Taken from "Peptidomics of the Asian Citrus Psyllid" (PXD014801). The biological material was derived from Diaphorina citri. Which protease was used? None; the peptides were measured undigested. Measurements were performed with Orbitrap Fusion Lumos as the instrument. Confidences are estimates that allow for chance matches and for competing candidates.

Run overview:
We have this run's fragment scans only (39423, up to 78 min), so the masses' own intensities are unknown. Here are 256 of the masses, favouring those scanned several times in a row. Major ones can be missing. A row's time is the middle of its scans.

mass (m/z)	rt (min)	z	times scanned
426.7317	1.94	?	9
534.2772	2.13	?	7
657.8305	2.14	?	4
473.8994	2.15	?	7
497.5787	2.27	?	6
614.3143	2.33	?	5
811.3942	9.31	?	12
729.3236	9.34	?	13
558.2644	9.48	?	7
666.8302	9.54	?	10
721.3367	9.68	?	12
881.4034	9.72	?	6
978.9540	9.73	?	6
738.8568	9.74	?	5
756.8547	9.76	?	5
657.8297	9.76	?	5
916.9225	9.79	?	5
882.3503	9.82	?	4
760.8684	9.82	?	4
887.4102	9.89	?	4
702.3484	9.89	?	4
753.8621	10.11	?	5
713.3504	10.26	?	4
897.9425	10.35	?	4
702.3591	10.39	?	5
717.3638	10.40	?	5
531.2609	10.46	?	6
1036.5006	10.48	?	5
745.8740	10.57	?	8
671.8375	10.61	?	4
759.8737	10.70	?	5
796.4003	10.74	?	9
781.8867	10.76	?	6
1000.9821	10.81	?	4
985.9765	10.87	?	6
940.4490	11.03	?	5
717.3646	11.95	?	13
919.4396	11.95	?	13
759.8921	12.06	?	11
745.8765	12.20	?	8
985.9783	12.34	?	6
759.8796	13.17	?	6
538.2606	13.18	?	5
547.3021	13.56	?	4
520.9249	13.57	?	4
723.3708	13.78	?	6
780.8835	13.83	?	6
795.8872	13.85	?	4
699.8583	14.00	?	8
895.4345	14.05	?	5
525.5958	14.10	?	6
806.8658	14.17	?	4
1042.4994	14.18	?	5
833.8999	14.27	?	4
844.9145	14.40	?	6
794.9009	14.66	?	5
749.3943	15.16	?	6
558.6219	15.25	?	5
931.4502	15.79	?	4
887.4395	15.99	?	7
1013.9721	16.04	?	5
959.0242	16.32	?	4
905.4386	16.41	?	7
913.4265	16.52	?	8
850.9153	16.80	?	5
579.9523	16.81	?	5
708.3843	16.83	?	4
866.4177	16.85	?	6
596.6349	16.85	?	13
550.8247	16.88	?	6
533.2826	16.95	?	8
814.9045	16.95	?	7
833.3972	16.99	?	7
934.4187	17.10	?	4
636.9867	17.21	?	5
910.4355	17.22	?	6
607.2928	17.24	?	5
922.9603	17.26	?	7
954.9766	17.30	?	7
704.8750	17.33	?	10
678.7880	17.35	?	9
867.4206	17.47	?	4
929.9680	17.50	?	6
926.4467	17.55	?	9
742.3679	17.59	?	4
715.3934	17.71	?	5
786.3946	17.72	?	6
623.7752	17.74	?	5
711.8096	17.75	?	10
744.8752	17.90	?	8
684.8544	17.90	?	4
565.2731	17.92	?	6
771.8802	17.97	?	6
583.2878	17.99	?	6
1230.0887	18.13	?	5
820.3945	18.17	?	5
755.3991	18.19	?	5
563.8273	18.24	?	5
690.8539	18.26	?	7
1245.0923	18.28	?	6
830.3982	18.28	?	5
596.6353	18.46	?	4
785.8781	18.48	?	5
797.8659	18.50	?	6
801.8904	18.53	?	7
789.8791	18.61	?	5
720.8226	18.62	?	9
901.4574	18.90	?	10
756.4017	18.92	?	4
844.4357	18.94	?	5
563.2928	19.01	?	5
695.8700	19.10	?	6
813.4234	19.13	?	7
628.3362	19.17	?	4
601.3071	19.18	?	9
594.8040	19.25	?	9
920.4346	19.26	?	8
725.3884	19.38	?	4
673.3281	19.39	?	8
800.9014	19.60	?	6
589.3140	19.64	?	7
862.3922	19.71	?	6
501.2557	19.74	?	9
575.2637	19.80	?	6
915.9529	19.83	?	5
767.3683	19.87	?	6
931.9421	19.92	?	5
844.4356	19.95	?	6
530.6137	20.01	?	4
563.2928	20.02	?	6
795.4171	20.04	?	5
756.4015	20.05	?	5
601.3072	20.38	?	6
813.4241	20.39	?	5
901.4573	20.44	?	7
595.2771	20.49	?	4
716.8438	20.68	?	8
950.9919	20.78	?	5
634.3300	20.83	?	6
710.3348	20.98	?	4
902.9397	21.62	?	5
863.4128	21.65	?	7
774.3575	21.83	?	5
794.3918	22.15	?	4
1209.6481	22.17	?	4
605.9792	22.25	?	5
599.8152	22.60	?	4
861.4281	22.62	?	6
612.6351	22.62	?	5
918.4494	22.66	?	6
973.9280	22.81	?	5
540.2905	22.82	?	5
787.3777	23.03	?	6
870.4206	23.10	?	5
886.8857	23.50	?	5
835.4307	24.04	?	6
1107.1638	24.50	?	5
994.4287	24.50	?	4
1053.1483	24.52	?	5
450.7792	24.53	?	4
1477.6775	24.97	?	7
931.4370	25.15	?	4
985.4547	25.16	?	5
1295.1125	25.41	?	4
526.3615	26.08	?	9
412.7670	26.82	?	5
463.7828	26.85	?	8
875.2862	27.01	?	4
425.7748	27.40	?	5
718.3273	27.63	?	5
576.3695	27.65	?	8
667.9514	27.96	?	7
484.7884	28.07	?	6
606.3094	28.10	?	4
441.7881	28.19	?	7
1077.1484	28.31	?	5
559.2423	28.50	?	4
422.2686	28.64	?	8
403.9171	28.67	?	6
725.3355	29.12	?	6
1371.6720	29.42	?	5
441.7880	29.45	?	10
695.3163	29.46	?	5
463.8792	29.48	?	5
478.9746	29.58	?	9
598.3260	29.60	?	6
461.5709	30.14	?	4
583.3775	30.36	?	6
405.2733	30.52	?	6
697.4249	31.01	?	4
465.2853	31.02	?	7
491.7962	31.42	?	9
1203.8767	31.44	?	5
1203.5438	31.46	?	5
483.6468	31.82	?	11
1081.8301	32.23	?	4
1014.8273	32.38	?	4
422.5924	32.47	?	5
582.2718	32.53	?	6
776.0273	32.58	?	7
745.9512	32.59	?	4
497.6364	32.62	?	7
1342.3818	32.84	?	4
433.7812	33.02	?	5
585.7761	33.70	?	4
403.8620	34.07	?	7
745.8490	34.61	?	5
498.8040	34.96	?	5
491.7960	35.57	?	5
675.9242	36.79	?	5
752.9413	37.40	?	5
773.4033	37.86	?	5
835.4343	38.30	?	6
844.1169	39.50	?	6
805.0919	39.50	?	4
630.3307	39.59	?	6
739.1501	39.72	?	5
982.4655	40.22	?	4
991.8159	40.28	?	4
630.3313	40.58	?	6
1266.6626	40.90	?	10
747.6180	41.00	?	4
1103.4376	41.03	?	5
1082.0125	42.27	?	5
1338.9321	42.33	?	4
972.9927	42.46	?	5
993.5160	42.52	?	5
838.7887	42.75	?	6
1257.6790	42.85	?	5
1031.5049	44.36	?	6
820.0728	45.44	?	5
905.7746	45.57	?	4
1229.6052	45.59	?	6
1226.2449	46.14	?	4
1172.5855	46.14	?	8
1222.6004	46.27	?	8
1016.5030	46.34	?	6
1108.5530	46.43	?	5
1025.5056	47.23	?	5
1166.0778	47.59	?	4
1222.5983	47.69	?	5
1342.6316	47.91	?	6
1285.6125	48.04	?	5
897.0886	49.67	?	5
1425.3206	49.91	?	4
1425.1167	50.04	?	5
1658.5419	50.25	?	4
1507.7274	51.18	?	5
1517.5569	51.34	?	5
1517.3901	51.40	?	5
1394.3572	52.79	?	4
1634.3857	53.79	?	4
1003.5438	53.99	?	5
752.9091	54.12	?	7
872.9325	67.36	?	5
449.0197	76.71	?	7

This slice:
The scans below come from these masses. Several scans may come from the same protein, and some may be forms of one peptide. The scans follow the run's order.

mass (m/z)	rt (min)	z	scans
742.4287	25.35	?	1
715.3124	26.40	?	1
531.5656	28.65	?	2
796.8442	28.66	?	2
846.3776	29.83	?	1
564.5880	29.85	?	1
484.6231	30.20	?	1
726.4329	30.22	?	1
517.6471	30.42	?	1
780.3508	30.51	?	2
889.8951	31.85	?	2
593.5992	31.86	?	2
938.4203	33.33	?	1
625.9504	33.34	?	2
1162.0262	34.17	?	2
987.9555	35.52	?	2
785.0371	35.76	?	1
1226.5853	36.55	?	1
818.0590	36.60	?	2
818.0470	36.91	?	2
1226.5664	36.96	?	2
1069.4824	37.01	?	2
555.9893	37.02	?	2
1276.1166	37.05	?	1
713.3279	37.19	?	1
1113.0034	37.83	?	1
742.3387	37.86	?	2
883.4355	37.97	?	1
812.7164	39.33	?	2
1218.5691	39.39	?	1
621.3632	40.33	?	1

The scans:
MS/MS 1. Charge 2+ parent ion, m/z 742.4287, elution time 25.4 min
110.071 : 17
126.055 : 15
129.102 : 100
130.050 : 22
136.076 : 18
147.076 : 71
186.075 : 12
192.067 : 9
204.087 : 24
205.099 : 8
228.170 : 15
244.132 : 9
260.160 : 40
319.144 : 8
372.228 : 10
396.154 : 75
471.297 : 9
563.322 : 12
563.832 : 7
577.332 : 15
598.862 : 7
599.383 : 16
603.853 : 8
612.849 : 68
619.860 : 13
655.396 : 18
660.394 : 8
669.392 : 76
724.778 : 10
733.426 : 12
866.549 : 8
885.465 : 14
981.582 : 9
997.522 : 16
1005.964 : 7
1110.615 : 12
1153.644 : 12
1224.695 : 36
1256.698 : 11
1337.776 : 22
Proposed sequence: VKKDKPGLDTAALQ (prob. 0.99)
Source protein: Succinate dehydrogenase [ubiquinone] iron-sulfur subunit, mitochondrial (LOC103507414, A0A1S4E9C4)
Annotation: 147.08 y1, 260.16 y2, 885.47 y9, 228.17 b2, 471.30 b4, 599.38 b5, 866.55 b8, 981.58 b9, 1153.64 b11, 577.33 b11 2+, 1224.70 b12, 612.85 b12 2+, 1337.78 b13, 669.39 b13 2+, 130.05 y1-NH3, 660.39 b13-H2O 2+, 733.43 precursor-H2O 2+

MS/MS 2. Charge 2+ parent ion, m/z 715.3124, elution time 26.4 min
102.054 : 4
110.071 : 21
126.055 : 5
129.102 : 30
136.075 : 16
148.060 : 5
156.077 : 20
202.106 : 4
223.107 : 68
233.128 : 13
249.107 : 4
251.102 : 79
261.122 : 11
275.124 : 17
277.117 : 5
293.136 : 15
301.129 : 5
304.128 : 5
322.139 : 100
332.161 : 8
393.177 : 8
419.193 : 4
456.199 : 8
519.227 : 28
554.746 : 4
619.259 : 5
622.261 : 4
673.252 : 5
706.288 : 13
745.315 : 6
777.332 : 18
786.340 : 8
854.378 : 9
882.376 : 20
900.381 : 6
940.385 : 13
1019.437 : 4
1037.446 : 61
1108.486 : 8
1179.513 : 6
Proposed sequence: SYAAPYASYYHH (prob. 0.99)
Source protein: Cuticle protein 12.5-like (LOC103511709, A0A1S3D5E8)
Annotation: 156.08 y1, 293.14 y2, 456.20 y3, 619.26 y4, 706.29 y5, 777.33 y6, 940.39 y7, 1037.45 y8, 519.23 y8 2+, 1108.49 y9, 554.75 y9 2+, 1179.51 y10, 251.10 b2, 322.14 b3, 393.18 b4, 275.12 y2-H2O, 1019.44 y8-H2O, 304.13 b3-H2O, 223.11 a2, 233.13 internal PY-CO, 261.12 internal PY, 301.13 internal YH, 332.16 internal APY, 419.19 internal PYAS, 745.32 internal PYASYY, 110.07 immonium H, 136.08 immonium Y

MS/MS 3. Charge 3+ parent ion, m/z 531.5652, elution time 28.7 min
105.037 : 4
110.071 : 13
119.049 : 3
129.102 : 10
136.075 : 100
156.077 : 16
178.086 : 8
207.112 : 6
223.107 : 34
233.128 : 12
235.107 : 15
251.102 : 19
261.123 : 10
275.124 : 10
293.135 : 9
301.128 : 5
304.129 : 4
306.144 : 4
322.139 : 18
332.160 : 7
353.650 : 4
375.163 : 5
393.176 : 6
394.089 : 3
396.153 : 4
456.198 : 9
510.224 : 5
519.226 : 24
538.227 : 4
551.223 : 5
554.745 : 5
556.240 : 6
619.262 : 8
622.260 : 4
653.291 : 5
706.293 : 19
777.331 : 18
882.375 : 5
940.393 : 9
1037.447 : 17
Relative to scan 2, this peptide measures about 163.06 Da heavier. The peaks in common include scan 2's y3, y4, y5, y6, y7, y8, y8 2+ and y9 2+. Moved by the same mass: scan 2's b4 to 556.24 (b5 here).
Proposed sequence: YSYAAPYASYYHH (prob. 0.99)
Source protein: Cuticle protein 12.5-like (LOC103511709, A0A1S3D5E8)
Annotation: 156.08 y1, 293.14 y2, 456.20 y3, 619.26 y4, 706.29 y5, 353.65 y5 2+, 777.33 y6, 940.39 y7, 1037.45 y8, 519.23 y8 2+, 554.75 y9 2+, 251.10 b2, 556.24 b5, 653.29 b6, 275.12 y2-H2O, 510.22 y8-H2O 2+, 396.15 b3-H2O, 538.23 b5-H2O, 223.11 a2, 207.11 internal YA-CO, 233.13 internal PY-CO, 235.11 internal YA, 261.12 internal PY, 301.13 internal YH, 304.13 internal SYA-H2O, 306.14 internal YAA, 322.14 internal SYA, 332.16 internal APY, 393.18 internal SYAA, 551.22 internal SYYH, 110.07 immonium H, 136.08 immonium Y

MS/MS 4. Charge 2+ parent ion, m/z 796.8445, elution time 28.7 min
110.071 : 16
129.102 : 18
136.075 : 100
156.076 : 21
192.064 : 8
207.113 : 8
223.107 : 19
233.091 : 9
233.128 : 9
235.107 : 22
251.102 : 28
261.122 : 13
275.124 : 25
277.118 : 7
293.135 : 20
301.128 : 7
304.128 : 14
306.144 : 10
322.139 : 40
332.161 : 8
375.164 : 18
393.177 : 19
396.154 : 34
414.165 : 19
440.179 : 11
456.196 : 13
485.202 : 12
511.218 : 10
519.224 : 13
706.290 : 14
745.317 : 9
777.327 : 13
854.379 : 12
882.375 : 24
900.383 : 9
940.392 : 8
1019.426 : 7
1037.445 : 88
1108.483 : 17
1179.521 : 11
Same neutral mass as scan 3, in a different charge state and at about the same time. Shared peaks include scan 3's y1, y2, y3, y5, y6, y7, y8 and y8 2+.
Proposed sequence: YSYAAPYASYYHH (prob. 0.99)
Source protein: Cuticle protein 12.5-like (LOC103511709, A0A1S3D5E8)
Annotation: 156.08 y1, 293.14 y2, 456.20 y3, 706.29 y5, 777.33 y6, 940.39 y7, 1037.45 y8, 519.22 y8 2+, 1108.48 y9, 1179.52 y10, 251.10 b2, 414.17 b3, 485.20 b4, 275.12 y2-H2O, 1019.43 y8-H2O, 233.09 b2-H2O, 396.15 b3-H2O, 223.11 a2, 207.11 internal YA-CO, 233.13 internal PY-CO, 235.11 internal YA, 261.12 internal PY, 301.13 internal YH, 304.13 internal SYA-H2O, 306.14 internal YAA, 322.14 internal SYA, 332.16 internal APY, 393.18 internal SYAA, 745.32 internal PYASYY, 110.07 immonium H, 136.08 immonium Y

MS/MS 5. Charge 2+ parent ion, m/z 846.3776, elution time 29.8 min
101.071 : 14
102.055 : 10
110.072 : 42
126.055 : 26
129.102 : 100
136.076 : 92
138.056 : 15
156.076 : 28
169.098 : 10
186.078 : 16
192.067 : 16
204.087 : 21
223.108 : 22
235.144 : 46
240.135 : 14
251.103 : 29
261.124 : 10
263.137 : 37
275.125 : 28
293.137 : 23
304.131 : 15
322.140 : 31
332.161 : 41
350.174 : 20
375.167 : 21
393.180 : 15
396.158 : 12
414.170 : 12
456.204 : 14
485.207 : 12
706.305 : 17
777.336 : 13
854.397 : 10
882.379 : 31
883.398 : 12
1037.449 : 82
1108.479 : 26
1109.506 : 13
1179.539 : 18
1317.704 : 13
Against scan 4, this peptide measures about 99.07 Da heavier. Shared peaks include scan 4's y1, y2, y3, y5, y6, y8, y9 and y10. Moved by the same mass: that scan's b2 to 350.17 (b3 here).
Proposed sequence: VYSYAAPYASYYHH (prob. 0.99)
Source protein: Cuticle protein 12.5-like (LOC103511709, A0A1S3D5E8)
Annotation: 156.08 y1, 293.14 y2, 456.20 y3, 706.31 y5, 777.34 y6, 1037.45 y8, 1108.48 y9, 1179.54 y10, 263.14 b2, 350.17 b3, 275.13 y2-H2O, 332.16 b3-H2O, 235.14 a2, 169.10 internal AP, 223.11 internal YS-CO, 240.14 internal AAP, 251.10 internal YS, 261.12 internal PY, 304.13 internal SYA-H2O, 322.14 internal SYA, 393.18 internal SYAA, 396.16 internal YSY-H2O, 414.17 internal YSY, 485.21 internal YSYA, 110.07 immonium H, 136.08 immonium Y

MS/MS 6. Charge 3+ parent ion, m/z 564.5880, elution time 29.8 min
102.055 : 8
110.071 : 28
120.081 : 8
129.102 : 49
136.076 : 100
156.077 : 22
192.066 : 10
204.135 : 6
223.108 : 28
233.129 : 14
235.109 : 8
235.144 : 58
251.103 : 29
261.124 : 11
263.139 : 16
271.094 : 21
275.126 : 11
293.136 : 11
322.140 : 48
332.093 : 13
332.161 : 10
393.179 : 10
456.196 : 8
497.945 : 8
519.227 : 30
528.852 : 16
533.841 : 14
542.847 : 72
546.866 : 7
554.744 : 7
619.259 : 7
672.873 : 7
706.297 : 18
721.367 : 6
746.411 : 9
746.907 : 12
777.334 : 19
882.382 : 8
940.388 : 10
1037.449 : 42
Same neutral mass as scan 5, at another charge and at about the same time. The peaks in common include that scan's b2, y1, y2, y3, y5, y6 and y8.
Proposed sequence: VYSYAAPYASYYHH (prob. 0.99)
Source protein: Cuticle protein 12.5-like (LOC103511709, A0A1S3D5E8)
Annotation: 156.08 y1, 293.14 y2, 456.20 y3, 619.26 y4, 706.30 y5, 777.33 y6, 940.39 y7, 1037.45 y8, 519.23 y8 2+, 554.74 y9 2+, 263.14 b2, 275.13 y2-H2O, 332.16 b3-H2O, 235.14 a2, 223.11 internal YS-CO, 233.13 internal PY-CO, 235.11 internal YA, 251.10 internal YS, 261.12 internal PY, 322.14 internal SYA, 393.18 internal SYAA, 110.07 immonium H, 136.08 immonium Y

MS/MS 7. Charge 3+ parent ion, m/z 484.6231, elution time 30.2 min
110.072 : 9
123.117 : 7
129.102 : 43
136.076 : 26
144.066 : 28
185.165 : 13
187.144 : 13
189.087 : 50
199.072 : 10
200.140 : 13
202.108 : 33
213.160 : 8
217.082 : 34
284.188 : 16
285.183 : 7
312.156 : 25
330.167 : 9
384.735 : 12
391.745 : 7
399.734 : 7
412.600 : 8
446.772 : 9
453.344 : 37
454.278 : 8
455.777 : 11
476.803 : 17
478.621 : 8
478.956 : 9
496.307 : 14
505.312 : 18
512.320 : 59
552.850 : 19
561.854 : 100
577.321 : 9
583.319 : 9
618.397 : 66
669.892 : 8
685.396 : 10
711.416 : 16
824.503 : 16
Proposed sequence: DTLVAKLKEKGHI (prob. 0.99)
Source protein: Electron transfer flavoprotein subunit beta (LOC103518880, A0A1S4EMQ4)
Annotation: 454.28 y4, 583.32 y5, 711.42 y6, 824.50 y7, 476.80 y8 2+, 512.32 y9 2+, 561.85 y10 2+, 618.40 y11 2+, 412.60 y11 3+, 217.08 b2, 330.17 b3, 552.85 y10-H2O 2+, 199.07 b2-H2O, 312.16 b3-H2O, 189.09 a2, 478.62 precursor-H2O 3+, 185.17 internal LV-CO, 200.14 internal AK, 213.16 internal LV, 110.07 immonium H, 478.96 precursor-H2O 3+ M+1

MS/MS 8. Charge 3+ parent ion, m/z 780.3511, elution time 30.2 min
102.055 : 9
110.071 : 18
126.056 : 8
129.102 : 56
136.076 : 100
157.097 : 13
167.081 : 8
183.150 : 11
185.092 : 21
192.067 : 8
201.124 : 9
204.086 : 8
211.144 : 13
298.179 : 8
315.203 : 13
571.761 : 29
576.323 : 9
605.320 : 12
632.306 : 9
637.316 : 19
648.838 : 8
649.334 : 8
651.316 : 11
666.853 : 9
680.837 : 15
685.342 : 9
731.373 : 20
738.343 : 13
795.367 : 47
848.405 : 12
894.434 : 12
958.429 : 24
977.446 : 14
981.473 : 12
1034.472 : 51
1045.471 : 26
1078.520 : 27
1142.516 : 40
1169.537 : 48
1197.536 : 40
Proposed sequence: VWRDGAYEGYPSYGSSERLM[Oxidation] (prob. 0.99)
Source protein: Uncharacterized protein LOC103523241 (LOC103523241, A0A1S3DSU7)
Annotation: 651.32 y5, 738.34 y6, 795.37 y7, 958.43 y8, 1045.47 y9, 1142.52 y10, 571.76 y10 2+, 685.34 b6, 848.41 b7, 977.45 b8, 1034.47 b9, 1197.54 b10, 731.37 y7-CH4SO, 894.43 y8-CH4SO, 1078.52 y10-CH4SO, 1169.54 a10, 157.10 internal PS-CO, 167.08 internal PS-H2O, 185.09 internal PS, 102.06 immonium E, 136.08 immonium Y

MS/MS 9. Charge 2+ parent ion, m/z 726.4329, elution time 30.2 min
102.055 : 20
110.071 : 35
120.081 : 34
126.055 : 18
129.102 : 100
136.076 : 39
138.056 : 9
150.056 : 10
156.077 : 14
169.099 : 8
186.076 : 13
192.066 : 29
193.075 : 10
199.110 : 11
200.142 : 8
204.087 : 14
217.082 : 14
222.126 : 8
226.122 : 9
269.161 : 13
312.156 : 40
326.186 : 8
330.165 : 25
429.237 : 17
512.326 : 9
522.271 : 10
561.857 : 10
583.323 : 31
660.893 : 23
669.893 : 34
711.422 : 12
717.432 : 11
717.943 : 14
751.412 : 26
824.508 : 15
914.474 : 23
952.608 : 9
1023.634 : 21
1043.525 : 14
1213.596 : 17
Same neutral mass as scan 7, at another charge and at about the same time. The peaks in common include scan 7's b2, b3, y5, y6, y7, y9 2+ and y10 2+.
Proposed sequence: DTLVAKLKEKGHI (prob. 0.99)
Source protein: Electron transfer flavoprotein subunit beta (LOC103518880, A0A1S4EMQ4)
Annotation: 269.16 y2, 326.19 y3, 583.32 y5, 711.42 y6, 824.51 y7, 952.61 y8, 1023.63 y9, 512.33 y9 2+, 561.86 y10 2+, 217.08 b2, 330.17 b3, 429.24 b4, 660.89 b12 2+, 312.16 b3-H2O, 717.43 precursor-H2O 2+, 102.06 immonium E, 110.07 immonium H

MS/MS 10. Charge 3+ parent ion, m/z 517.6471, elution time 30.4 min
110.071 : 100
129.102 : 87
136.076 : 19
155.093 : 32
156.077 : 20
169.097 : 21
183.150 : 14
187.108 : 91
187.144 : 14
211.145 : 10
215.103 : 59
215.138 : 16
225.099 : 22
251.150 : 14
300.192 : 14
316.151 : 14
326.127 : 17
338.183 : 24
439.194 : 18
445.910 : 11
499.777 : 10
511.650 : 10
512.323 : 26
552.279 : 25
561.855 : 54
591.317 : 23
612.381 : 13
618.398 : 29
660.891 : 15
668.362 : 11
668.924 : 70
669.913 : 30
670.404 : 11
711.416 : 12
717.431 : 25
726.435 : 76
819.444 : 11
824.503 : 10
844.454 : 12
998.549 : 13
Relative to scan 9, this peptide measures about 99.07 Da heavier. Shared peaks include that scan's y6, y7, y9 2+ and y10 2+. Moved by the same mass: that scan's b2 to 316.15 (b3 here).
Proposed sequence: VDTLVAKLKEKGHI (prob. 0.99)
Source protein: Electron transfer flavoprotein subunit beta (LOC103518880, A0A1S4EMQ4)
Annotation: 711.42 y6, 824.50 y7, 512.32 y9 2+, 561.86 y10 2+, 618.40 y11 2+, 668.92 y12 2+, 726.44 y13 2+, 215.10 b2, 316.15 b3, 251.15 y2-H2O, 717.43 y13-H2O 2+, 187.11 a2, 511.65 precursor-H2O 3+, 187.14 internal TL-CO, 215.14 internal TL, 110.07 immonium H

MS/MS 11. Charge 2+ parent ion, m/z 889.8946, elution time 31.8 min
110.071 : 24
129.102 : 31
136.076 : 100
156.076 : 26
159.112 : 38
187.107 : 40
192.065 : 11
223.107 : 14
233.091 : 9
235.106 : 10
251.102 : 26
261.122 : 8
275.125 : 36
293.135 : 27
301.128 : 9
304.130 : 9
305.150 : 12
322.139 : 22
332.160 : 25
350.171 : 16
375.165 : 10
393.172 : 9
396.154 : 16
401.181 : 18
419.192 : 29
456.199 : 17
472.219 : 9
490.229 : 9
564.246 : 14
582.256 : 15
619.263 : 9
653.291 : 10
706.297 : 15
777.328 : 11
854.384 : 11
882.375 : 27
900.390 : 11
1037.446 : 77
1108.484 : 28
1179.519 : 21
Compared with scan 6, this peptide measures about 87.03 Da heavier. The peaks in common include that scan's y1, y2, y3, y4, y5, y6 and y8. Moved by the same mass: that scan's b2 to 350.17 (b3 here).
Proposed sequence: SVYSYAAPYASYYHH (prob. 0.99)
Source protein: Cuticle protein 12.5-like (LOC103511709, A0A1S3D5E8)
Annotation: 156.08 y1, 293.14 y2, 456.20 y3, 619.26 y4, 706.30 y5, 777.33 y6, 1037.45 y8, 1108.48 y9, 1179.52 y10, 187.11 b2, 350.17 b3, 275.13 y2-H2O, 332.16 b3-H2O, 419.19 b4-H2O, 582.26 b5-H2O, 653.29 b6-H2O, 159.11 a2, 223.11 internal YS-CO, 233.09 internal YS-H2O, 235.11 internal YA, 251.10 internal YS, 261.12 internal PY, 301.13 internal YH, 304.13 internal SYA-H2O, 322.14 internal SYA, 110.07 immonium H, 136.08 immonium Y

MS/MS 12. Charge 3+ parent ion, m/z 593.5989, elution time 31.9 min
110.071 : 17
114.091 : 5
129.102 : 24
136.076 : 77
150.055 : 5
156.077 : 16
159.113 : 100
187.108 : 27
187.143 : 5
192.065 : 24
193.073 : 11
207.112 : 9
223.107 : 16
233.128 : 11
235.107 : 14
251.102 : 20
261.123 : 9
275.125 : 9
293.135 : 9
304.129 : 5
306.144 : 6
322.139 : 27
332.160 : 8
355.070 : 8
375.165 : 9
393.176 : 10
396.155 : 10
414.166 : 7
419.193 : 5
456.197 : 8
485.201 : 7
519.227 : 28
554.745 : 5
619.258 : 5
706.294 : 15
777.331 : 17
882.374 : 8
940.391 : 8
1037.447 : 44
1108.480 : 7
Same neutral mass as scan 11, in a different charge state and at about the same time. Recurring here: that scan's y1, y2, y3, y4, y5, y6, y8 and y9.
Proposed sequence: SVYSYAAPYASYYHH (prob. 0.99)
Source protein: Cuticle protein 12.5-like (LOC103511709, A0A1S3D5E8)
Annotation: 156.08 y1, 293.14 y2, 456.20 y3, 619.26 y4, 706.29 y5, 777.33 y6, 940.39 y7, 1037.45 y8, 519.23 y8 2+, 1108.48 y9, 554.75 y9 2+, 187.11 b2, 275.13 y2-H2O, 332.16 b3-H2O, 419.19 b4-H2O, 159.11 a2, 207.11 internal YA-CO, 223.11 internal YS-CO, 233.13 internal PY-CO, 235.11 internal YA, 251.10 internal YS, 261.12 internal PY, 304.13 internal SYA-H2O, 306.14 internal YAA, 322.14 internal SYA, 393.18 internal SYAA, 396.16 internal YSY-H2O, 414.17 internal YSY, 485.20 internal YSYA, 110.07 immonium H, 136.08 immonium Y

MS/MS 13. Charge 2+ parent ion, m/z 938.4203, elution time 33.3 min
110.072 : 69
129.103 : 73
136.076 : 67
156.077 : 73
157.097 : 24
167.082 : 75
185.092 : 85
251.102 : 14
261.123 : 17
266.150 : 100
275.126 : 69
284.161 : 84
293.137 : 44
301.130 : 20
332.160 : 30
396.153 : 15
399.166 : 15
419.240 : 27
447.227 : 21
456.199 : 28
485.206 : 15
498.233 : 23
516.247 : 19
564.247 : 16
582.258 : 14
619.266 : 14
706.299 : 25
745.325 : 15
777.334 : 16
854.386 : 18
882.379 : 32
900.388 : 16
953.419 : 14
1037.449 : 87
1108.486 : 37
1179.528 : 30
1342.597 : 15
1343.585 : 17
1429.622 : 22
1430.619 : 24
Relative to scan 12, the neutral mass is about 97.05 Da heavier. Shared peaks include scan 12's y1, y2, y3, y4, y5, y6, y8 and y9. Shifted by that mass: scan 12's b2 to 284.16 (b3 here).
Proposed sequence: PSVYSYAAPYASYYHH (prob. 0.99)
Source protein: Cuticle protein 12.5-like (LOC103511709, A0A1S3D5E8)
Annotation: 156.08 y1, 293.14 y2, 456.20 y3, 619.27 y4, 706.30 y5, 777.33 y6, 1037.45 y8, 1108.49 y9, 1179.53 y10, 1342.60 y11, 1429.62 y12, 185.09 b2, 284.16 b3, 447.23 b4, 275.13 y2-H2O, 167.08 b2-H2O, 266.15 b3-H2O, 516.25 b5-H2O, 157.10 a2, 251.10 internal YS, 261.12 internal PY, 301.13 internal YH, 332.16 internal APY, 485.21 internal YSYA, 582.26 internal PYASY, 745.33 internal PYASYY, 110.07 immonium H, 136.08 immonium Y, 1430.62 y12 M+1

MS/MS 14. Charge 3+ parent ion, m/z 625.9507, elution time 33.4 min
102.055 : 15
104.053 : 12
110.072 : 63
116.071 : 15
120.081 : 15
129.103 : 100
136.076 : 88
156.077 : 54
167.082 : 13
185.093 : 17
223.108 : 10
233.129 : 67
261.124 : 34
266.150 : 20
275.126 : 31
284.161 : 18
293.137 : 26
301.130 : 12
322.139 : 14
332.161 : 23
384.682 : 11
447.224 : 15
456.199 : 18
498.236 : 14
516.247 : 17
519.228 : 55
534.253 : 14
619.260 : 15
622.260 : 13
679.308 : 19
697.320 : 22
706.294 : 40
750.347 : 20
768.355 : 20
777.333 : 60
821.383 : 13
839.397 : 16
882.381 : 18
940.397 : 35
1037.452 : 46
The same neutral mass as scan 13, in a different charge state and at about the same time. Shared peaks include scan 13's b4, y1, y2, y3, y4, y5, y6 and y8.
Proposed sequence: PSVYSYAAPYASYYHH (prob. 0.99)
Source protein: Cuticle protein 12.5-like (LOC103511709, A0A1S3D5E8)
Annotation: 156.08 y1, 293.14 y2, 456.20 y3, 619.26 y4, 706.29 y5, 777.33 y6, 940.40 y7, 1037.45 y8, 519.23 y8 2+, 185.09 b2, 284.16 b3, 447.22 b4, 534.25 b5, 697.32 b6, 768.36 b7, 839.40 b8, 275.13 y2-H2O, 167.08 b2-H2O, 266.15 b3-H2O, 516.25 b5-H2O, 679.31 b6-H2O, 750.35 b7-H2O, 821.38 b8-H2O, 233.13 internal PY-CO, 261.12 internal PY, 301.13 internal YH, 322.14 internal SYA, 332.16 internal APY, 110.07 immonium H, 136.08 immonium Y

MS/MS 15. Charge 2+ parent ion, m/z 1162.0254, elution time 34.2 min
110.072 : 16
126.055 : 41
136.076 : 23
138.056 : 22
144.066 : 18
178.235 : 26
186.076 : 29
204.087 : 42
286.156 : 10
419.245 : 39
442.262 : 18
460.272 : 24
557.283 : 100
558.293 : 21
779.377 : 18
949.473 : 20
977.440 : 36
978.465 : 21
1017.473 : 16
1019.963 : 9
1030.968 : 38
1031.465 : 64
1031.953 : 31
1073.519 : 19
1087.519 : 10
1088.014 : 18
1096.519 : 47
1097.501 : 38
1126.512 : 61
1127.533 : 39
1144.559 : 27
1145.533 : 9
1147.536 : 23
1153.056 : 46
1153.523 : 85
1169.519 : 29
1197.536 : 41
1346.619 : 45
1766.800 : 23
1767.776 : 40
Against scan 8, this peptide measures about 16.00 Da lighter. The peaks in common include scan 8's b8 and b10. Shifted by that mass: scan 8's y7 to 779.38, y10 to 1126.51.
Proposed sequence: VWRDGAYEGYPSYGSSERLM (prob. 0.90)
Source protein: Uncharacterized protein LOC103523241 (LOC103523241, A0A1S3DSU7)
Annotation: 419.25 y3, 779.38 y7, 1126.51 y10, 1346.62 y12, 1766.80 y16, 286.16 b2, 442.26 b3, 557.28 b4, 977.44 b8, 1197.54 b10, 1030.97 b18 2+, 1087.52 b19 2+, 1153.52 precursor-NH3 2+, 136.08 immonium Y, 1031.47 b18 2+ M+1, 1088.01 b19 2+ M+1

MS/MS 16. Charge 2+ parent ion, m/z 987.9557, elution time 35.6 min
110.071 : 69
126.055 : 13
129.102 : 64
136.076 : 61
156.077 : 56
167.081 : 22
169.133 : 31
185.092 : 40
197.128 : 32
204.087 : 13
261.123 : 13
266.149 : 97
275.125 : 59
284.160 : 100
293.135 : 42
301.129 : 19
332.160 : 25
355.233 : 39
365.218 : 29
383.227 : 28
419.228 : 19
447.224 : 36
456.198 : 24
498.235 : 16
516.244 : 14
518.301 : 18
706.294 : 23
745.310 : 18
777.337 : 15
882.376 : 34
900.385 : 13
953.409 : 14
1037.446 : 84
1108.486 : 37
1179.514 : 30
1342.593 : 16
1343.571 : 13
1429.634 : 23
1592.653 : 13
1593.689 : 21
Relative to scan 14, the neutral mass is about 99.07 Da heavier. Shared peaks include that scan's y1, y2, y3, y5, y6 and y8. Shifted by that mass: that scan's b2 to 284.16 (b3 here), b3 to 383.23 (b4 here).
Proposed sequence: VPSVYSYAAPYASYYHH (prob. 0.99)
Source protein: Cuticle protein 12.5-like (LOC103511709, A0A1S3D5E8)
Annotation: 156.08 y1, 293.14 y2, 456.20 y3, 706.29 y5, 777.34 y6, 1037.45 y8, 1108.49 y9, 1179.51 y10, 1342.59 y11, 197.13 b2, 284.16 b3, 383.23 b4, 275.13 y2-H2O, 266.15 b3-H2O, 365.22 b4-H2O, 169.13 a2, 355.23 a4, 167.08 internal PS-H2O, 185.09 internal PS, 261.12 internal PY, 301.13 internal YH, 332.16 internal APY, 447.22 internal PSVY, 110.07 immonium H, 136.08 immonium Y

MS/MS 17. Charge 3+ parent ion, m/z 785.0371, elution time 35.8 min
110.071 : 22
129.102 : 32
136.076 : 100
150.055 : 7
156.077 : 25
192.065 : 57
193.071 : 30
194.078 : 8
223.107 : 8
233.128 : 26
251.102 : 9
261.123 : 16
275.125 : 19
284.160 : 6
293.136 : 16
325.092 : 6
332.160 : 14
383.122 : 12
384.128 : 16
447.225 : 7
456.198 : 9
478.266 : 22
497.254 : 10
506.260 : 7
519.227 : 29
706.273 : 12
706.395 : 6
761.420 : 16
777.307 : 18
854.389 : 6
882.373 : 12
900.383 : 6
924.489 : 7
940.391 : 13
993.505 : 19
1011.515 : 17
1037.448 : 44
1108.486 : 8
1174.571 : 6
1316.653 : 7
Against scan 16, this peptide measures about 378.19 Da heavier. The peaks in common include scan 16's y1, y2, y3, y8 and y9. Moved by the same mass: that scan's b4 to 761.42 (b7 here).
Proposed sequence: KSYVPSVYSYAAPYASYYHH (prob. 0.99)
Source protein: Cuticle protein 12.5-like (LOC103511709, A0A1S3D5E8)
Annotation: 156.08 y1, 293.14 y2, 456.20 y3, 940.39 y7, 1037.45 y8, 519.23 y8 2+, 1108.49 y9, 478.27 b4, 761.42 b7, 924.49 b8, 1011.52 b9, 506.26 b9 2+, 1174.57 b10, 1316.65 b12, 275.13 y2-H2O, 993.51 b9-H2O, 497.25 b9-H2O 2+, 223.11 internal SY-CO, 233.13 internal PY-CO, 251.10 internal SY, 261.12 internal PY, 284.16 internal VPS, 332.16 internal APY, 447.23 internal SYVP, 110.07 immonium H, 136.08 immonium Y

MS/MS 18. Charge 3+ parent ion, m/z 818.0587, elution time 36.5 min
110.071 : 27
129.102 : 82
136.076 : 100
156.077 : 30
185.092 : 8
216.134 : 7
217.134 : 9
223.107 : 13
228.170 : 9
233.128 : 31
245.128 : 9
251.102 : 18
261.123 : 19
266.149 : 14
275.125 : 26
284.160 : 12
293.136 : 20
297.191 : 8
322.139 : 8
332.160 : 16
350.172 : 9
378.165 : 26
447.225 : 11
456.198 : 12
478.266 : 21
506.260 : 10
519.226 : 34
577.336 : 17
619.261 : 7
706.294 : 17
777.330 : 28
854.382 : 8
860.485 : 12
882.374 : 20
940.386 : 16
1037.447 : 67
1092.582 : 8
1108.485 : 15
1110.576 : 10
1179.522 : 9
Compared with scan 17, this peptide measures about 99.06 Da heavier. Shared peaks include that scan's y1, y2, y3, y7, y8, y8 2+ and y9. Shifted by that mass: scan 17's b4 to 577.34 (b5 here), b7 to 860.49 (b8 here), b9 to 1110.58 (b10 here).
Proposed sequence: VKSYVPSVYSYAAPYASYYHH (prob. 0.99)
Source protein: Cuticle protein 12.5-like (LOC103511709, A0A1S3D5E8)
Annotation: 156.08 y1, 293.14 y2, 456.20 y3, 619.26 y4, 706.29 y5, 777.33 y6, 940.39 y7, 1037.45 y8, 519.23 y8 2+, 1108.49 y9, 1179.52 y10, 228.17 b2, 478.27 b4, 577.34 b5, 860.49 b8, 1110.58 b10, 275.13 y2-H2O, 297.19 b3-H2O, 185.09 internal PS, 216.13 internal KS, 223.11 internal SY-CO, 233.13 internal PY-CO, 251.10 internal SY, 261.12 internal PY, 266.15 internal VPS-H2O, 284.16 internal VPS, 322.14 internal SYA, 332.16 internal APY, 350.17 internal SYV, 447.23 internal SYVP, 110.07 immonium H, 136.08 immonium Y

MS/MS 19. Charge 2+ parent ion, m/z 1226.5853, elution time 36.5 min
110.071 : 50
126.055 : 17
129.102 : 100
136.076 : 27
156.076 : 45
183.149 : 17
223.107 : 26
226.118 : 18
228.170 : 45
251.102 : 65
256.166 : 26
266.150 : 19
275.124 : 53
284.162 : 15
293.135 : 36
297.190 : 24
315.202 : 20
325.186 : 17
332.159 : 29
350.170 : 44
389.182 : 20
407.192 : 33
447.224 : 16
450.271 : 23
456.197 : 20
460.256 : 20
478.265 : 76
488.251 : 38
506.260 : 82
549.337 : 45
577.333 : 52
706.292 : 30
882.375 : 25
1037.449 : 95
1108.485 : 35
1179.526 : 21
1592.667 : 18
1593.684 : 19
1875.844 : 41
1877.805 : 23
Same neutral mass as scan 18, at another charge and at about the same time. Recurring here: that scan's b5, y1, y2, y3, y5, y8, y9 and y10.
Proposed sequence: VKSYVPSVYSYAAPYASYYHH (prob. 0.99)
Source protein: Cuticle protein 12.5-like (LOC103511709, A0A1S3D5E8)
Annotation: 156.08 y1, 293.14 y2, 456.20 y3, 706.29 y5, 1037.45 y8, 1108.49 y9, 1179.53 y10, 1592.67 y13, 1875.84 y16, 228.17 b2, 315.20 b3, 478.27 b4, 577.33 b5, 275.12 y2-H2O, 297.19 b3-H2O, 460.26 b4-H2O, 450.27 a4, 549.34 a5, 223.11 internal SY-CO, 251.10 internal SY, 266.15 internal VPS-H2O, 284.16 internal VPS, 332.16 internal APY, 350.17 internal SYV, 447.22 internal SYVP, 110.07 immonium H, 136.08 immonium Y

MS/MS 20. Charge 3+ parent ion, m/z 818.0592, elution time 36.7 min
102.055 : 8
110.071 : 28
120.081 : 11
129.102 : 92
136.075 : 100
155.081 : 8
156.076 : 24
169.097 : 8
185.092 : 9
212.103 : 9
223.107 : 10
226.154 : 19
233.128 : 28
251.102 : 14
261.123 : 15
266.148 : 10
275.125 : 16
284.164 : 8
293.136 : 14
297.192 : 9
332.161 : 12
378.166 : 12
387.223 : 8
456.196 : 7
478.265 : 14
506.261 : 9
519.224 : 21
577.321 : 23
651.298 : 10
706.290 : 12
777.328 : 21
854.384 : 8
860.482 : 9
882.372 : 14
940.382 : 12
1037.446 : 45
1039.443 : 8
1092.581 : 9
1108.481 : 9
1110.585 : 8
The same neutral mass as scan 19, at another charge and at about the same time. The peaks in common include that scan's b4, y1, y2, y3, y5, y8 and y9.
Proposed sequence: VKSYVPSVYSYAAPYASYYHH (prob. 0.98)
Source protein: Cuticle protein 12.5-like (LOC103511709, A0A1S3D5E8)
Annotation: 156.08 y1, 293.14 y2, 456.20 y3, 706.29 y5, 777.33 y6, 940.38 y7, 1037.45 y8, 519.22 y8 2+, 1108.48 y9, 478.27 b4, 860.48 b8, 1110.59 b10, 275.13 y2-H2O, 297.19 b3-H2O, 1092.58 b10-H2O, 169.10 internal AP, 185.09 internal PS, 223.11 internal SY-CO, 233.13 internal PY-CO, 251.10 internal SY, 261.12 internal PY, 332.16 internal APY, 110.07 immonium H, 136.08 immonium Y

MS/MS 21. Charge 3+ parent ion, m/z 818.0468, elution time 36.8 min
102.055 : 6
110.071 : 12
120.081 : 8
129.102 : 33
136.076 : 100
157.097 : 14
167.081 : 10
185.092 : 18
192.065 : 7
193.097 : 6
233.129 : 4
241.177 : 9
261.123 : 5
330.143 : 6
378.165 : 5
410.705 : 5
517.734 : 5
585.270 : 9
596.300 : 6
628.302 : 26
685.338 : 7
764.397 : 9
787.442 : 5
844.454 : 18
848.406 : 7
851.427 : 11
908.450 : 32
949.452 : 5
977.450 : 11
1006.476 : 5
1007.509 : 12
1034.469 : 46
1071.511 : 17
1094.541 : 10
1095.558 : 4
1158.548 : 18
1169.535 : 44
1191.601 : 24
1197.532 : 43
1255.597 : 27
Relative to scan 8, this peptide measures about 113.09 Da heavier. The peaks in common include scan 8's b6, b7, b8, b9 and b10. Shifted by that mass: that scan's y5 to 764.40 (y6 here), y6 to 851.43 (y7 here), y7 to 908.45 (y8 here), y8 to 1071.51 (y9 here), y9 to 1158.55 (y10 here).
Proposed sequence: VWRDGAYEGYPSYGSSERLM[Oxidation]I (prob. 0.99)
Source protein: Uncharacterized protein LOC103523241 (LOC103523241, A0A1S3DSU7)
Annotation: 764.40 y6, 851.43 y7, 908.45 y8, 1071.51 y9, 1158.55 y10, 1255.60 y11, 628.30 y11 2+, 685.34 b6, 848.41 b7, 977.45 b8, 1034.47 b9, 517.73 b9 2+, 1197.53 b10, 844.45 y8-CH4SO, 1007.51 y9-CH4SO, 1094.54 y10-CH4SO, 1191.60 y11-CH4SO, 596.30 b5-H2O, 949.45 a8, 1006.48 a9, 1169.54 a10, 157.10 internal PS-CO, 167.08 internal PS-H2O, 185.09 internal PS, 233.13 internal YP-CO, 261.12 internal YP, 102.06 immonium E, 136.08 immonium Y

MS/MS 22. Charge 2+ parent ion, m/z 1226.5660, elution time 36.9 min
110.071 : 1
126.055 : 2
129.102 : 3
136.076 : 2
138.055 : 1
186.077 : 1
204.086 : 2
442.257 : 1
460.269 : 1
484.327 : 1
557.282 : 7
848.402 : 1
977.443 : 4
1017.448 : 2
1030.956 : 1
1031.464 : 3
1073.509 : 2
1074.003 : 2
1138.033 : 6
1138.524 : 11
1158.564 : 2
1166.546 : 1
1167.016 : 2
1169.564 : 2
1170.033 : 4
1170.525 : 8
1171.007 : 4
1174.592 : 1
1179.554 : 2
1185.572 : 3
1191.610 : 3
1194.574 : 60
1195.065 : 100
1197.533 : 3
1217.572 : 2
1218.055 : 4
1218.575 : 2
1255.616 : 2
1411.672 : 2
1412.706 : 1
Same neutral mass as scan 21, in a different charge state and at about the same time. Shared peaks include scan 21's b7, b8, b10 and y11.
Proposed sequence: VWRDGAYEGYPSYGSSERLM[Oxidation]I (prob. 0.90)
Source protein: Uncharacterized protein LOC103523241 (LOC103523241, A0A1S3DSU7)
Annotation: 1255.62 y11, 442.26 b3, 557.28 b4, 848.40 b7, 977.44 b8, 1197.53 b10, 1030.96 b18 2+, 484.33 y4-CH4SO, 1017.45 b9-NH3, 1217.57 precursor-H2O 2+, 1218.06 precursor-NH3 2+, 136.08 immonium Y, 1031.46 b18 2+ M+1

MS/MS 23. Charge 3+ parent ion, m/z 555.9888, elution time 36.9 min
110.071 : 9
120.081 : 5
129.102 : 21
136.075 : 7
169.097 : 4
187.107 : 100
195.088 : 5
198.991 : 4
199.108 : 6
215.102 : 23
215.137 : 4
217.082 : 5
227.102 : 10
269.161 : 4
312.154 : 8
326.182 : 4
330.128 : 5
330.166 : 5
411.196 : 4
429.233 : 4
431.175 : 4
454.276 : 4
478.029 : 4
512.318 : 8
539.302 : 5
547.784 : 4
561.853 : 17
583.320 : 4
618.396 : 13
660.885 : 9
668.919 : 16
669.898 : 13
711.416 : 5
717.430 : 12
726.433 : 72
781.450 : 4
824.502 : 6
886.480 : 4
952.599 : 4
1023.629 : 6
Against scan 10, the neutral mass is about 115.03 Da heavier. The peaks in common include scan 10's y6, y7, y9 2+, y10 2+, y11 2+, y12 2+ and y13 2+. Moved by the same mass: that scan's b2 to 330.13 (b3 here), b3 to 431.18 (b4 here).
Proposed sequence: DVDTLVAKLKEKGHI (prob. 0.99)
Source protein: Electron transfer flavoprotein subunit beta (LOC103518880, A0A1S4EMQ4)
Annotation: 269.16 y2, 326.18 y3, 454.28 y4, 583.32 y5, 711.42 y6, 824.50 y7, 952.60 y8, 1023.63 y9, 512.32 y9 2+, 561.85 y10 2+, 618.40 y11 2+, 668.92 y12 2+, 726.43 y13 2+, 215.10 b2, 330.13 b3, 431.18 b4, 717.43 y13-H2O 2+, 187.11 a2, 195.09 internal GH, 215.14 internal TL, 217.08 internal DT, 312.15 internal DTL-H2O, 330.17 internal DTL, 429.23 internal VDTL, 110.07 immonium H

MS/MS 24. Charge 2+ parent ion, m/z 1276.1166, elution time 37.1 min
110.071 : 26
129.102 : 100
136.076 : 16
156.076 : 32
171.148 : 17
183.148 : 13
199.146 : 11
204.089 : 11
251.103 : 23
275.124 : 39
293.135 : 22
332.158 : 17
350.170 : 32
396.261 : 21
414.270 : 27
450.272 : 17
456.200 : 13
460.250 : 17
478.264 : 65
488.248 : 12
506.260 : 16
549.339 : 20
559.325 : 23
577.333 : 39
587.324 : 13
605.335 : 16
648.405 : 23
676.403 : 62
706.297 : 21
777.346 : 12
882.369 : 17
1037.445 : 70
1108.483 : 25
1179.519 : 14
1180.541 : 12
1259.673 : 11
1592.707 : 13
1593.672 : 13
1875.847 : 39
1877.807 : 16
Compared with scan 19, this peptide measures about 99.06 Da heavier. The peaks in common include that scan's y1, y2, y3, y5, y8, y9, y10 and y16. Shifted by that mass: that scan's b3 to 414.27 (b4 here), b4 to 577.33 (b5 here), b5 to 676.40 (b6 here).
Proposed sequence: VVKSYVPSVYSYAAPYASYYHH (prob. 0.99)
Source protein: Cuticle protein 12.5-like (LOC103511709, A0A1S3D5E8)
Annotation: 156.08 y1, 293.14 y2, 456.20 y3, 706.30 y5, 777.35 y6, 1037.45 y8, 1108.48 y9, 1179.52 y10, 1592.71 y13, 1875.85 y16, 199.15 b2, 414.27 b4, 577.33 b5, 676.40 b6, 605.34 b11 2+, 275.12 y2-H2O, 396.26 b4-H2O, 559.33 b5-H2O, 171.15 a2, 549.34 a5, 648.41 a6, 251.10 internal SY, 332.16 internal APY, 350.17 internal SYV, 478.26 internal VKSY, 110.07 immonium H, 136.08 immonium Y

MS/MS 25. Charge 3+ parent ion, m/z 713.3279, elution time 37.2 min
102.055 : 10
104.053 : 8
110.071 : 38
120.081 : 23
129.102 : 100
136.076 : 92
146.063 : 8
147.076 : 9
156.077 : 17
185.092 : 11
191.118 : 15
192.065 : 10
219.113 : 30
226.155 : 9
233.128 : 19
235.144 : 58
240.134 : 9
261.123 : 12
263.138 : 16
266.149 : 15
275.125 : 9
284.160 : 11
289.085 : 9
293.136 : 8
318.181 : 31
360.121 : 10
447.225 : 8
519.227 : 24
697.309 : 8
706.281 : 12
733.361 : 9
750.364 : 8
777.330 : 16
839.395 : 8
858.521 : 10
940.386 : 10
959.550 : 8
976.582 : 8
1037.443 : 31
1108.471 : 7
Relative to scan 16, this peptide measures about 163.07 Da heavier. The peaks in common include that scan's y1, y2, y6, y8 and y9. Shifted by that mass: that scan's b3 to 447.23 (b4 here).
Proposed sequence: YVPSVYSYAAPYASYYHH (prob. 0.99)
Source protein: Cuticle protein 12.5-like (LOC103511709, A0A1S3D5E8)
Annotation: 156.08 y1, 293.14 y2, 777.33 y6, 940.39 y7, 1037.44 y8, 519.23 y8 2+, 1108.47 y9, 263.14 b2, 447.23 b4, 275.13 y2-H2O, 235.14 a2, 185.09 internal PS, 233.13 internal PY-CO, 240.13 internal AAP, 261.12 internal PY, 266.15 internal VPS-H2O, 284.16 internal VPS, 110.07 immonium H, 136.08 immonium Y

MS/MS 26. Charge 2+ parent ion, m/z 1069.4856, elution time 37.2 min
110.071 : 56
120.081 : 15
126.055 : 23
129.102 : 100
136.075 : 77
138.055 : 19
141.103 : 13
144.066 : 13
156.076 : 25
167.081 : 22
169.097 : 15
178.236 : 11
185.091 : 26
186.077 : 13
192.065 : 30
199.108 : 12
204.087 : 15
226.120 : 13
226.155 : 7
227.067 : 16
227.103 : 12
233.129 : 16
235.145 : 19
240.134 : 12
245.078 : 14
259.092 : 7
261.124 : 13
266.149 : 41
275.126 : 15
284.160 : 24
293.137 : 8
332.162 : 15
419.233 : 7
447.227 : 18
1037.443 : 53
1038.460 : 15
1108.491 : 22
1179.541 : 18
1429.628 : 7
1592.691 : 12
Same neutral mass as scan 25, at another charge and at about the same time. The peaks in common include scan 25's b4, y1, y2, y8 and y9.
Proposed sequence: YVPSVYSYAAPYASYYHH (prob. 0.90)
Source protein: Cuticle protein 12.5-like (LOC103511709, A0A1S3D5E8)
Annotation: 156.08 y1, 293.14 y2, 1037.44 y8, 1108.49 y9, 1179.54 y10, 1429.63 y12, 1592.69 y13, 447.23 b4, 275.13 y2-H2O, 235.15 a2, 419.23 a4, 240.13 internal AAP, 266.15 internal VPS-H2O, 284.16 internal VPS, 332.16 internal APY, 110.07 immonium H, 136.08 immonium Y

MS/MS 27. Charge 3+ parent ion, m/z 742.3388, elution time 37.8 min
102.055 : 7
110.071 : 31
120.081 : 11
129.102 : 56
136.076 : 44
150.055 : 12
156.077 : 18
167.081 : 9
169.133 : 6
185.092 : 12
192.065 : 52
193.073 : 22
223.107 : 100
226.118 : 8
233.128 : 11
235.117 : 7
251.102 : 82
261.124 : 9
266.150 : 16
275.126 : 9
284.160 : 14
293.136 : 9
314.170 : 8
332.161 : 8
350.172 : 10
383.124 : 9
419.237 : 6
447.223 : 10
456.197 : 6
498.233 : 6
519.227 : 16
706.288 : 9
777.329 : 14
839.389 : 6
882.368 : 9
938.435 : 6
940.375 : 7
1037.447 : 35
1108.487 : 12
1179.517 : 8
Relative to scan 25, the neutral mass is about 87.03 Da heavier. Recurring here: scan 25's y1, y2, y6, y8, y8 2+ and y9. Moved by the same mass: that scan's b2 to 350.17 (b3 here).
Proposed sequence: SYVPSVYSYAAPYASYYHH (prob. 0.99)
Source protein: Cuticle protein 12.5-like (LOC103511709, A0A1S3D5E8)
Annotation: 156.08 y1, 293.14 y2, 456.20 y3, 706.29 y5, 777.33 y6, 1037.45 y8, 519.23 y8 2+, 1108.49 y9, 1179.52 y10, 251.10 b2, 350.17 b3, 447.22 b4, 275.13 y2-H2O, 332.16 b3-H2O, 223.11 a2, 167.08 internal PS-H2O, 185.09 internal PS, 233.13 internal PY-CO, 261.12 internal PY, 266.15 internal VPS-H2O, 284.16 internal VPS, 110.07 immonium H, 136.08 immonium Y

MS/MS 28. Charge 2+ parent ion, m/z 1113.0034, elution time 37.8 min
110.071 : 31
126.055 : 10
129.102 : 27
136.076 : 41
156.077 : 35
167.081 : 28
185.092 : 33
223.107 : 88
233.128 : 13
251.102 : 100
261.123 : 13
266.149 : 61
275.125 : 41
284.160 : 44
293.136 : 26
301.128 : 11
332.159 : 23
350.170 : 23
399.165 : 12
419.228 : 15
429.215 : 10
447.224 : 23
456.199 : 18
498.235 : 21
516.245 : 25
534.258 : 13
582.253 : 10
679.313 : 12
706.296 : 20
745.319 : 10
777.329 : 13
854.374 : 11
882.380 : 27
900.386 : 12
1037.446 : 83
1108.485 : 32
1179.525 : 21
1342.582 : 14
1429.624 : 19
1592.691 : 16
Same neutral mass as scan 27, at another charge and at about the same time. Recurring here: that scan's y1, y2, y3, y5, y6, y8, y9 and y10.
Proposed sequence: SYVPSVYSYAAPYASYYHH (prob. 0.99)
Source protein: Cuticle protein 12.5-like (LOC103511709, A0A1S3D5E8)
Annotation: 156.08 y1, 293.14 y2, 456.20 y3, 706.30 y5, 777.33 y6, 1037.45 y8, 1108.49 y9, 1179.53 y10, 1342.58 y11, 1429.62 y12, 1592.69 y13, 251.10 b2, 350.17 b3, 447.22 b4, 534.26 b5, 275.13 y2-H2O, 332.16 b3-H2O, 429.22 b4-H2O, 516.25 b5-H2O, 223.11 a2, 419.23 a4, 167.08 internal PS-H2O, 185.09 internal PS, 233.13 internal PY-CO, 261.12 internal PY, 266.15 internal VPS-H2O, 284.16 internal VPS, 301.13 internal YH, 582.25 internal PYASY, 745.32 internal PYASYY, 110.07 immonium H, 136.08 immonium Y

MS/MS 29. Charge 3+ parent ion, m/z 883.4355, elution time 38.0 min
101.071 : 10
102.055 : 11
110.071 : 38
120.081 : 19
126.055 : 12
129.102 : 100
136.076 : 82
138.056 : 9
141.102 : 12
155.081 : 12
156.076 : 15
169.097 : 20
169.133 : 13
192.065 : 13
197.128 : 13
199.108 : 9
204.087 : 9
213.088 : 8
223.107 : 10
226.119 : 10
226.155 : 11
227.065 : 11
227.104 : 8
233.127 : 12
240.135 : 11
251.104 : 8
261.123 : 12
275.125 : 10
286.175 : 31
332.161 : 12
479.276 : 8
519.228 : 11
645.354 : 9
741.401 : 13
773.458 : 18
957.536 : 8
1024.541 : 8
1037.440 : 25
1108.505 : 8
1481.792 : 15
Against scan 24, this peptide measures about 97.07 Da heavier. Shared peaks include that scan's y1, y8 and y9. Shifted by that mass: scan 24's b6 to 773.46 (b7 here).
Proposed sequence: PVVKSYVPSVYSYAAPYASYYHH (prob. 0.90)
Source protein: Cuticle protein 12.5-like (LOC103511709, A0A1S3D5E8)
Annotation: 156.08 y1, 1037.44 y8, 519.23 y8 2+, 1108.51 y9, 197.13 b2, 773.46 b7, 957.54 b9, 479.28 b9 2+, 275.13 y2-H2O, 645.35 b12-NH3 2+, 169.13 a2, 240.14 internal AAP, 332.16 internal APY, 110.07 immonium H, 136.08 immonium Y

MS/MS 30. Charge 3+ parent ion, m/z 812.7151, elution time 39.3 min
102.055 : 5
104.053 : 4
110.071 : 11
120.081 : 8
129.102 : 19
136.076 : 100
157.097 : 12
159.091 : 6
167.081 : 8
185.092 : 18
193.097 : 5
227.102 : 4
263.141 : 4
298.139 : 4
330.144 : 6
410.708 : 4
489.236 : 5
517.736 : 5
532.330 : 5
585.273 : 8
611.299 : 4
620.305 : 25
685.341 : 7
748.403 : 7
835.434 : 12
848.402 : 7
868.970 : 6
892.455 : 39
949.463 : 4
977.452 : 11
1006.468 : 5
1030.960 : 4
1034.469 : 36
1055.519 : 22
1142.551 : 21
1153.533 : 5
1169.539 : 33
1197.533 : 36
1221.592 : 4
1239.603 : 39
Relative to scan 22, the neutral mass is about 15.99 Da lighter. The peaks in common include scan 22's b7, b8, b10 and b18 2+. Shifted by that mass: scan 22's y11 to 1239.60.
Proposed sequence: VWRDGAYEGYPSYGSSERLMI (prob. 0.99)
Source protein: Uncharacterized protein LOC103523241 (LOC103523241, A0A1S3DSU7)
Annotation: 263.14 y2, 532.33 y4, 748.40 y6, 835.43 y7, 892.46 y8, 1055.52 y9, 1142.55 y10, 1239.60 y11, 620.31 y11 2+, 685.34 b6, 848.40 b7, 977.45 b8, 1034.47 b9, 517.74 b9 2+, 1197.53 b10, 1030.96 b18 2+, 1221.59 y11-H2O, 611.30 y11-H2O 2+, 1006.47 a9, 1169.54 a10, 157.10 internal PS-CO, 167.08 internal PS-H2O, 185.09 internal PS, 102.06 immonium E, 104.05 immonium M, 136.08 immonium Y, 159.09 immonium W

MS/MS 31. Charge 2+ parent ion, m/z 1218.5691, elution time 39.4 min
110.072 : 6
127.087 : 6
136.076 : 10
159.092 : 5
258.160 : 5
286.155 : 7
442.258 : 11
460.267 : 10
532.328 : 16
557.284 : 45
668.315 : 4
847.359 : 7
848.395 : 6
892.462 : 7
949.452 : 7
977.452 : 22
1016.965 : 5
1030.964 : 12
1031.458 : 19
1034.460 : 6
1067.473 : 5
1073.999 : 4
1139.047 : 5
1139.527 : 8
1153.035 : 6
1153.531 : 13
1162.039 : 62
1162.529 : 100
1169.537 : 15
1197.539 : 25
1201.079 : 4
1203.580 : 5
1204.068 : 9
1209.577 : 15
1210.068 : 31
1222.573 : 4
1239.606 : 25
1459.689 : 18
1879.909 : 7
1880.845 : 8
The same neutral mass as scan 30, at another charge and at about the same time. Shared peaks include scan 30's b7, b8, b9, b10, b18 2+, y4, y8 and y11.
Proposed sequence: VWRDGAYEGYPSYGSSERLMI (prob. 0.99)
Source protein: Uncharacterized protein LOC103523241 (LOC103523241, A0A1S3DSU7)
Annotation: 532.33 y4, 892.46 y8, 1239.61 y11, 1459.69 y13, 286.16 b2, 442.26 b3, 557.28 b4, 848.40 b7, 977.45 b8, 1034.46 b9, 1197.54 b10, 1030.96 b18 2+, 1153.04 b20 2+, 1222.57 y11-NH3, 1067.47 y19-NH3 2+, 668.32 b6-NH3, 258.16 a2, 949.45 a8, 1169.54 a10, 1209.58 precursor-H2O 2+, 1210.07 precursor-NH3 2+, 136.08 immonium Y, 159.09 immonium W, 1031.46 b18 2+ M+1, 1153.53 b20 2+ M+1

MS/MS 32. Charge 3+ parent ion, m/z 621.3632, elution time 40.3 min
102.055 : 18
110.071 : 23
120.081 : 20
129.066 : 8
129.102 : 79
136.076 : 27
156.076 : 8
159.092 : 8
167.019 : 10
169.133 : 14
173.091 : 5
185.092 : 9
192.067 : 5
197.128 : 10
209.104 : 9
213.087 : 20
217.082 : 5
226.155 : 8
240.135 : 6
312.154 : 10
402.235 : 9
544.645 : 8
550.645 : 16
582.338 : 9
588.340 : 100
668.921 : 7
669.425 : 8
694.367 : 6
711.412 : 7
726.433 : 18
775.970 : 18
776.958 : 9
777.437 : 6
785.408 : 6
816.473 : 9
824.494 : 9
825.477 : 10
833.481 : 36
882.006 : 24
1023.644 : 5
Compared with scan 23, this peptide measures about 196.12 Da heavier. Shared peaks include that scan's y6, y7, y9, y12 2+ and y13 2+.
Proposed sequence: VPDVDTLVAKLKEKGHI (prob. 0.99)
Source protein: Electron transfer flavoprotein subunit beta (LOC103518880, A0A1S4EMQ4)
Annotation: 711.41 y6, 824.49 y7, 1023.64 y9, 668.92 y12 2+, 726.43 y13 2+, 775.97 y14 2+, 833.48 y15 2+, 882.01 y16 2+, 588.34 y16 3+, 197.13 b2, 312.15 b3, 169.13 a2, 102.06 immonium E, 110.07 immonium H, 669.43 y12 2+ M+1

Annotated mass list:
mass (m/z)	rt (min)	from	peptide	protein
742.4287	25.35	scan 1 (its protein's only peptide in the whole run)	VKKDKPGLDTAALQ	Succinate dehydrogenase [ubiquinone] iron-sulfur subunit, mitochondrial (A0A1S4E9C4) (rests on one peptide)
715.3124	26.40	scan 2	SYAAPYASYYHH	Cuticle protein 12.5-like (A0A1S3D5E8)
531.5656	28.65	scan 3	YSYAAPYASYYHH	Cuticle protein 12.5-like (A0A1S3D5E8)
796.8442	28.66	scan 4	YSYAAPYASYYHH	Cuticle protein 12.5-like (A0A1S3D5E8)
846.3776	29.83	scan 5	VYSYAAPYASYYHH	Cuticle protein 12.5-like (A0A1S3D5E8)
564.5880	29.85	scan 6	VYSYAAPYASYYHH	Cuticle protein 12.5-like (A0A1S3D5E8)
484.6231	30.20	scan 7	DTLVAKLKEKGHI	Electron transfer flavoprotein subunit beta (A0A1S4EMQ4)
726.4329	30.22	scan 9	DTLVAKLKEKGHI	Electron transfer flavoprotein subunit beta (A0A1S4EMQ4)
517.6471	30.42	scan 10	VDTLVAKLKEKGHI	Electron transfer flavoprotein subunit beta (A0A1S4EMQ4)
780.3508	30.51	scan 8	VWRDGAYEGYPSYGSSERLM[Oxidation]	Uncharacterized protein LOC103523241 (A0A1S3DSU7)
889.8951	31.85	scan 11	SVYSYAAPYASYYHH	Cuticle protein 12.5-like (A0A1S3D5E8)
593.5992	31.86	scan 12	SVYSYAAPYASYYHH	Cuticle protein 12.5-like (A0A1S3D5E8)
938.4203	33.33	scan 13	PSVYSYAAPYASYYHH	Cuticle protein 12.5-like (A0A1S3D5E8)
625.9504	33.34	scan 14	PSVYSYAAPYASYYHH	Cuticle protein 12.5-like (A0A1S3D5E8)
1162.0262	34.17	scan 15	VWRDGAYEGYPSYGSSERLM	Uncharacterized protein LOC103523241 (A0A1S3DSU7)
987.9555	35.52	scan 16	VPSVYSYAAPYASYYHH	Cuticle protein 12.5-like (A0A1S3D5E8)
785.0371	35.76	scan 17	KSYVPSVYSYAAPYASYYHH	Cuticle protein 12.5-like (A0A1S3D5E8)
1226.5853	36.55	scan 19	VKSYVPSVYSYAAPYASYYHH	Cuticle protein 12.5-like (A0A1S3D5E8)
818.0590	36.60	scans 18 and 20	VKSYVPSVYSYAAPYASYYHH	Cuticle protein 12.5-like (A0A1S3D5E8)
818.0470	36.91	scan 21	VWRDGAYEGYPSYGSSERLM[Oxidation]I	Uncharacterized protein LOC103523241 (A0A1S3DSU7)
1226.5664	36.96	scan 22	VWRDGAYEGYPSYGSSERLM[Oxidation]I	Uncharacterized protein LOC103523241 (A0A1S3DSU7)
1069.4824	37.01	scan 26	YVPSVYSYAAPYASYYHH	Cuticle protein 12.5-like (A0A1S3D5E8)
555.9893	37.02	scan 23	DVDTLVAKLKEKGHI	Electron transfer flavoprotein subunit beta (A0A1S4EMQ4)
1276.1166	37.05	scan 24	VVKSYVPSVYSYAAPYASYYHH	Cuticle protein 12.5-like (A0A1S3D5E8)
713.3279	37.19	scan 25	YVPSVYSYAAPYASYYHH	Cuticle protein 12.5-like (A0A1S3D5E8)
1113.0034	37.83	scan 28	SYVPSVYSYAAPYASYYHH	Cuticle protein 12.5-like (A0A1S3D5E8)
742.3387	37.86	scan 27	SYVPSVYSYAAPYASYYHH	Cuticle protein 12.5-like (A0A1S3D5E8)
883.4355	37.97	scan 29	PVVKSYVPSVYSYAAPYASYYHH	Cuticle protein 12.5-like (A0A1S3D5E8)
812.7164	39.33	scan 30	VWRDGAYEGYPSYGSSERLMI	Uncharacterized protein LOC103523241 (A0A1S3DSU7)
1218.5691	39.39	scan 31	VWRDGAYEGYPSYGSSERLMI	Uncharacterized protein LOC103523241 (A0A1S3DSU7)
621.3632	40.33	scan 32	VPDVDTLVAKLKEKGHI	Electron transfer flavoprotein subunit beta (A0A1S4EMQ4)

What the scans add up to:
- Scans 2, 3, 4, 5, 6, 11, 12, 13, 14, 16, 17, 18, 19, 20, 24, 25, 26, 27, 28 and 29: 12 peptides of Cuticle protein 12.5-like (LOC103511709, A0A1S3D5E8). These scans cover residues 133-155 of its 155 residues.
- Scans 7, 9, 10, 23 and 32: 4 peptides of Electron transfer flavoprotein subunit beta (LOC103518880, A0A1S4EMQ4). These scans cover residues 87-103 of its 103 residues.
- Scans 8, 15, 21, 22, 30 and 31: 2 peptides of Uncharacterized protein LOC103523241 (LOC103523241, A0A1S3DSU7). These scans cover residues 149-169 of its 336 residues.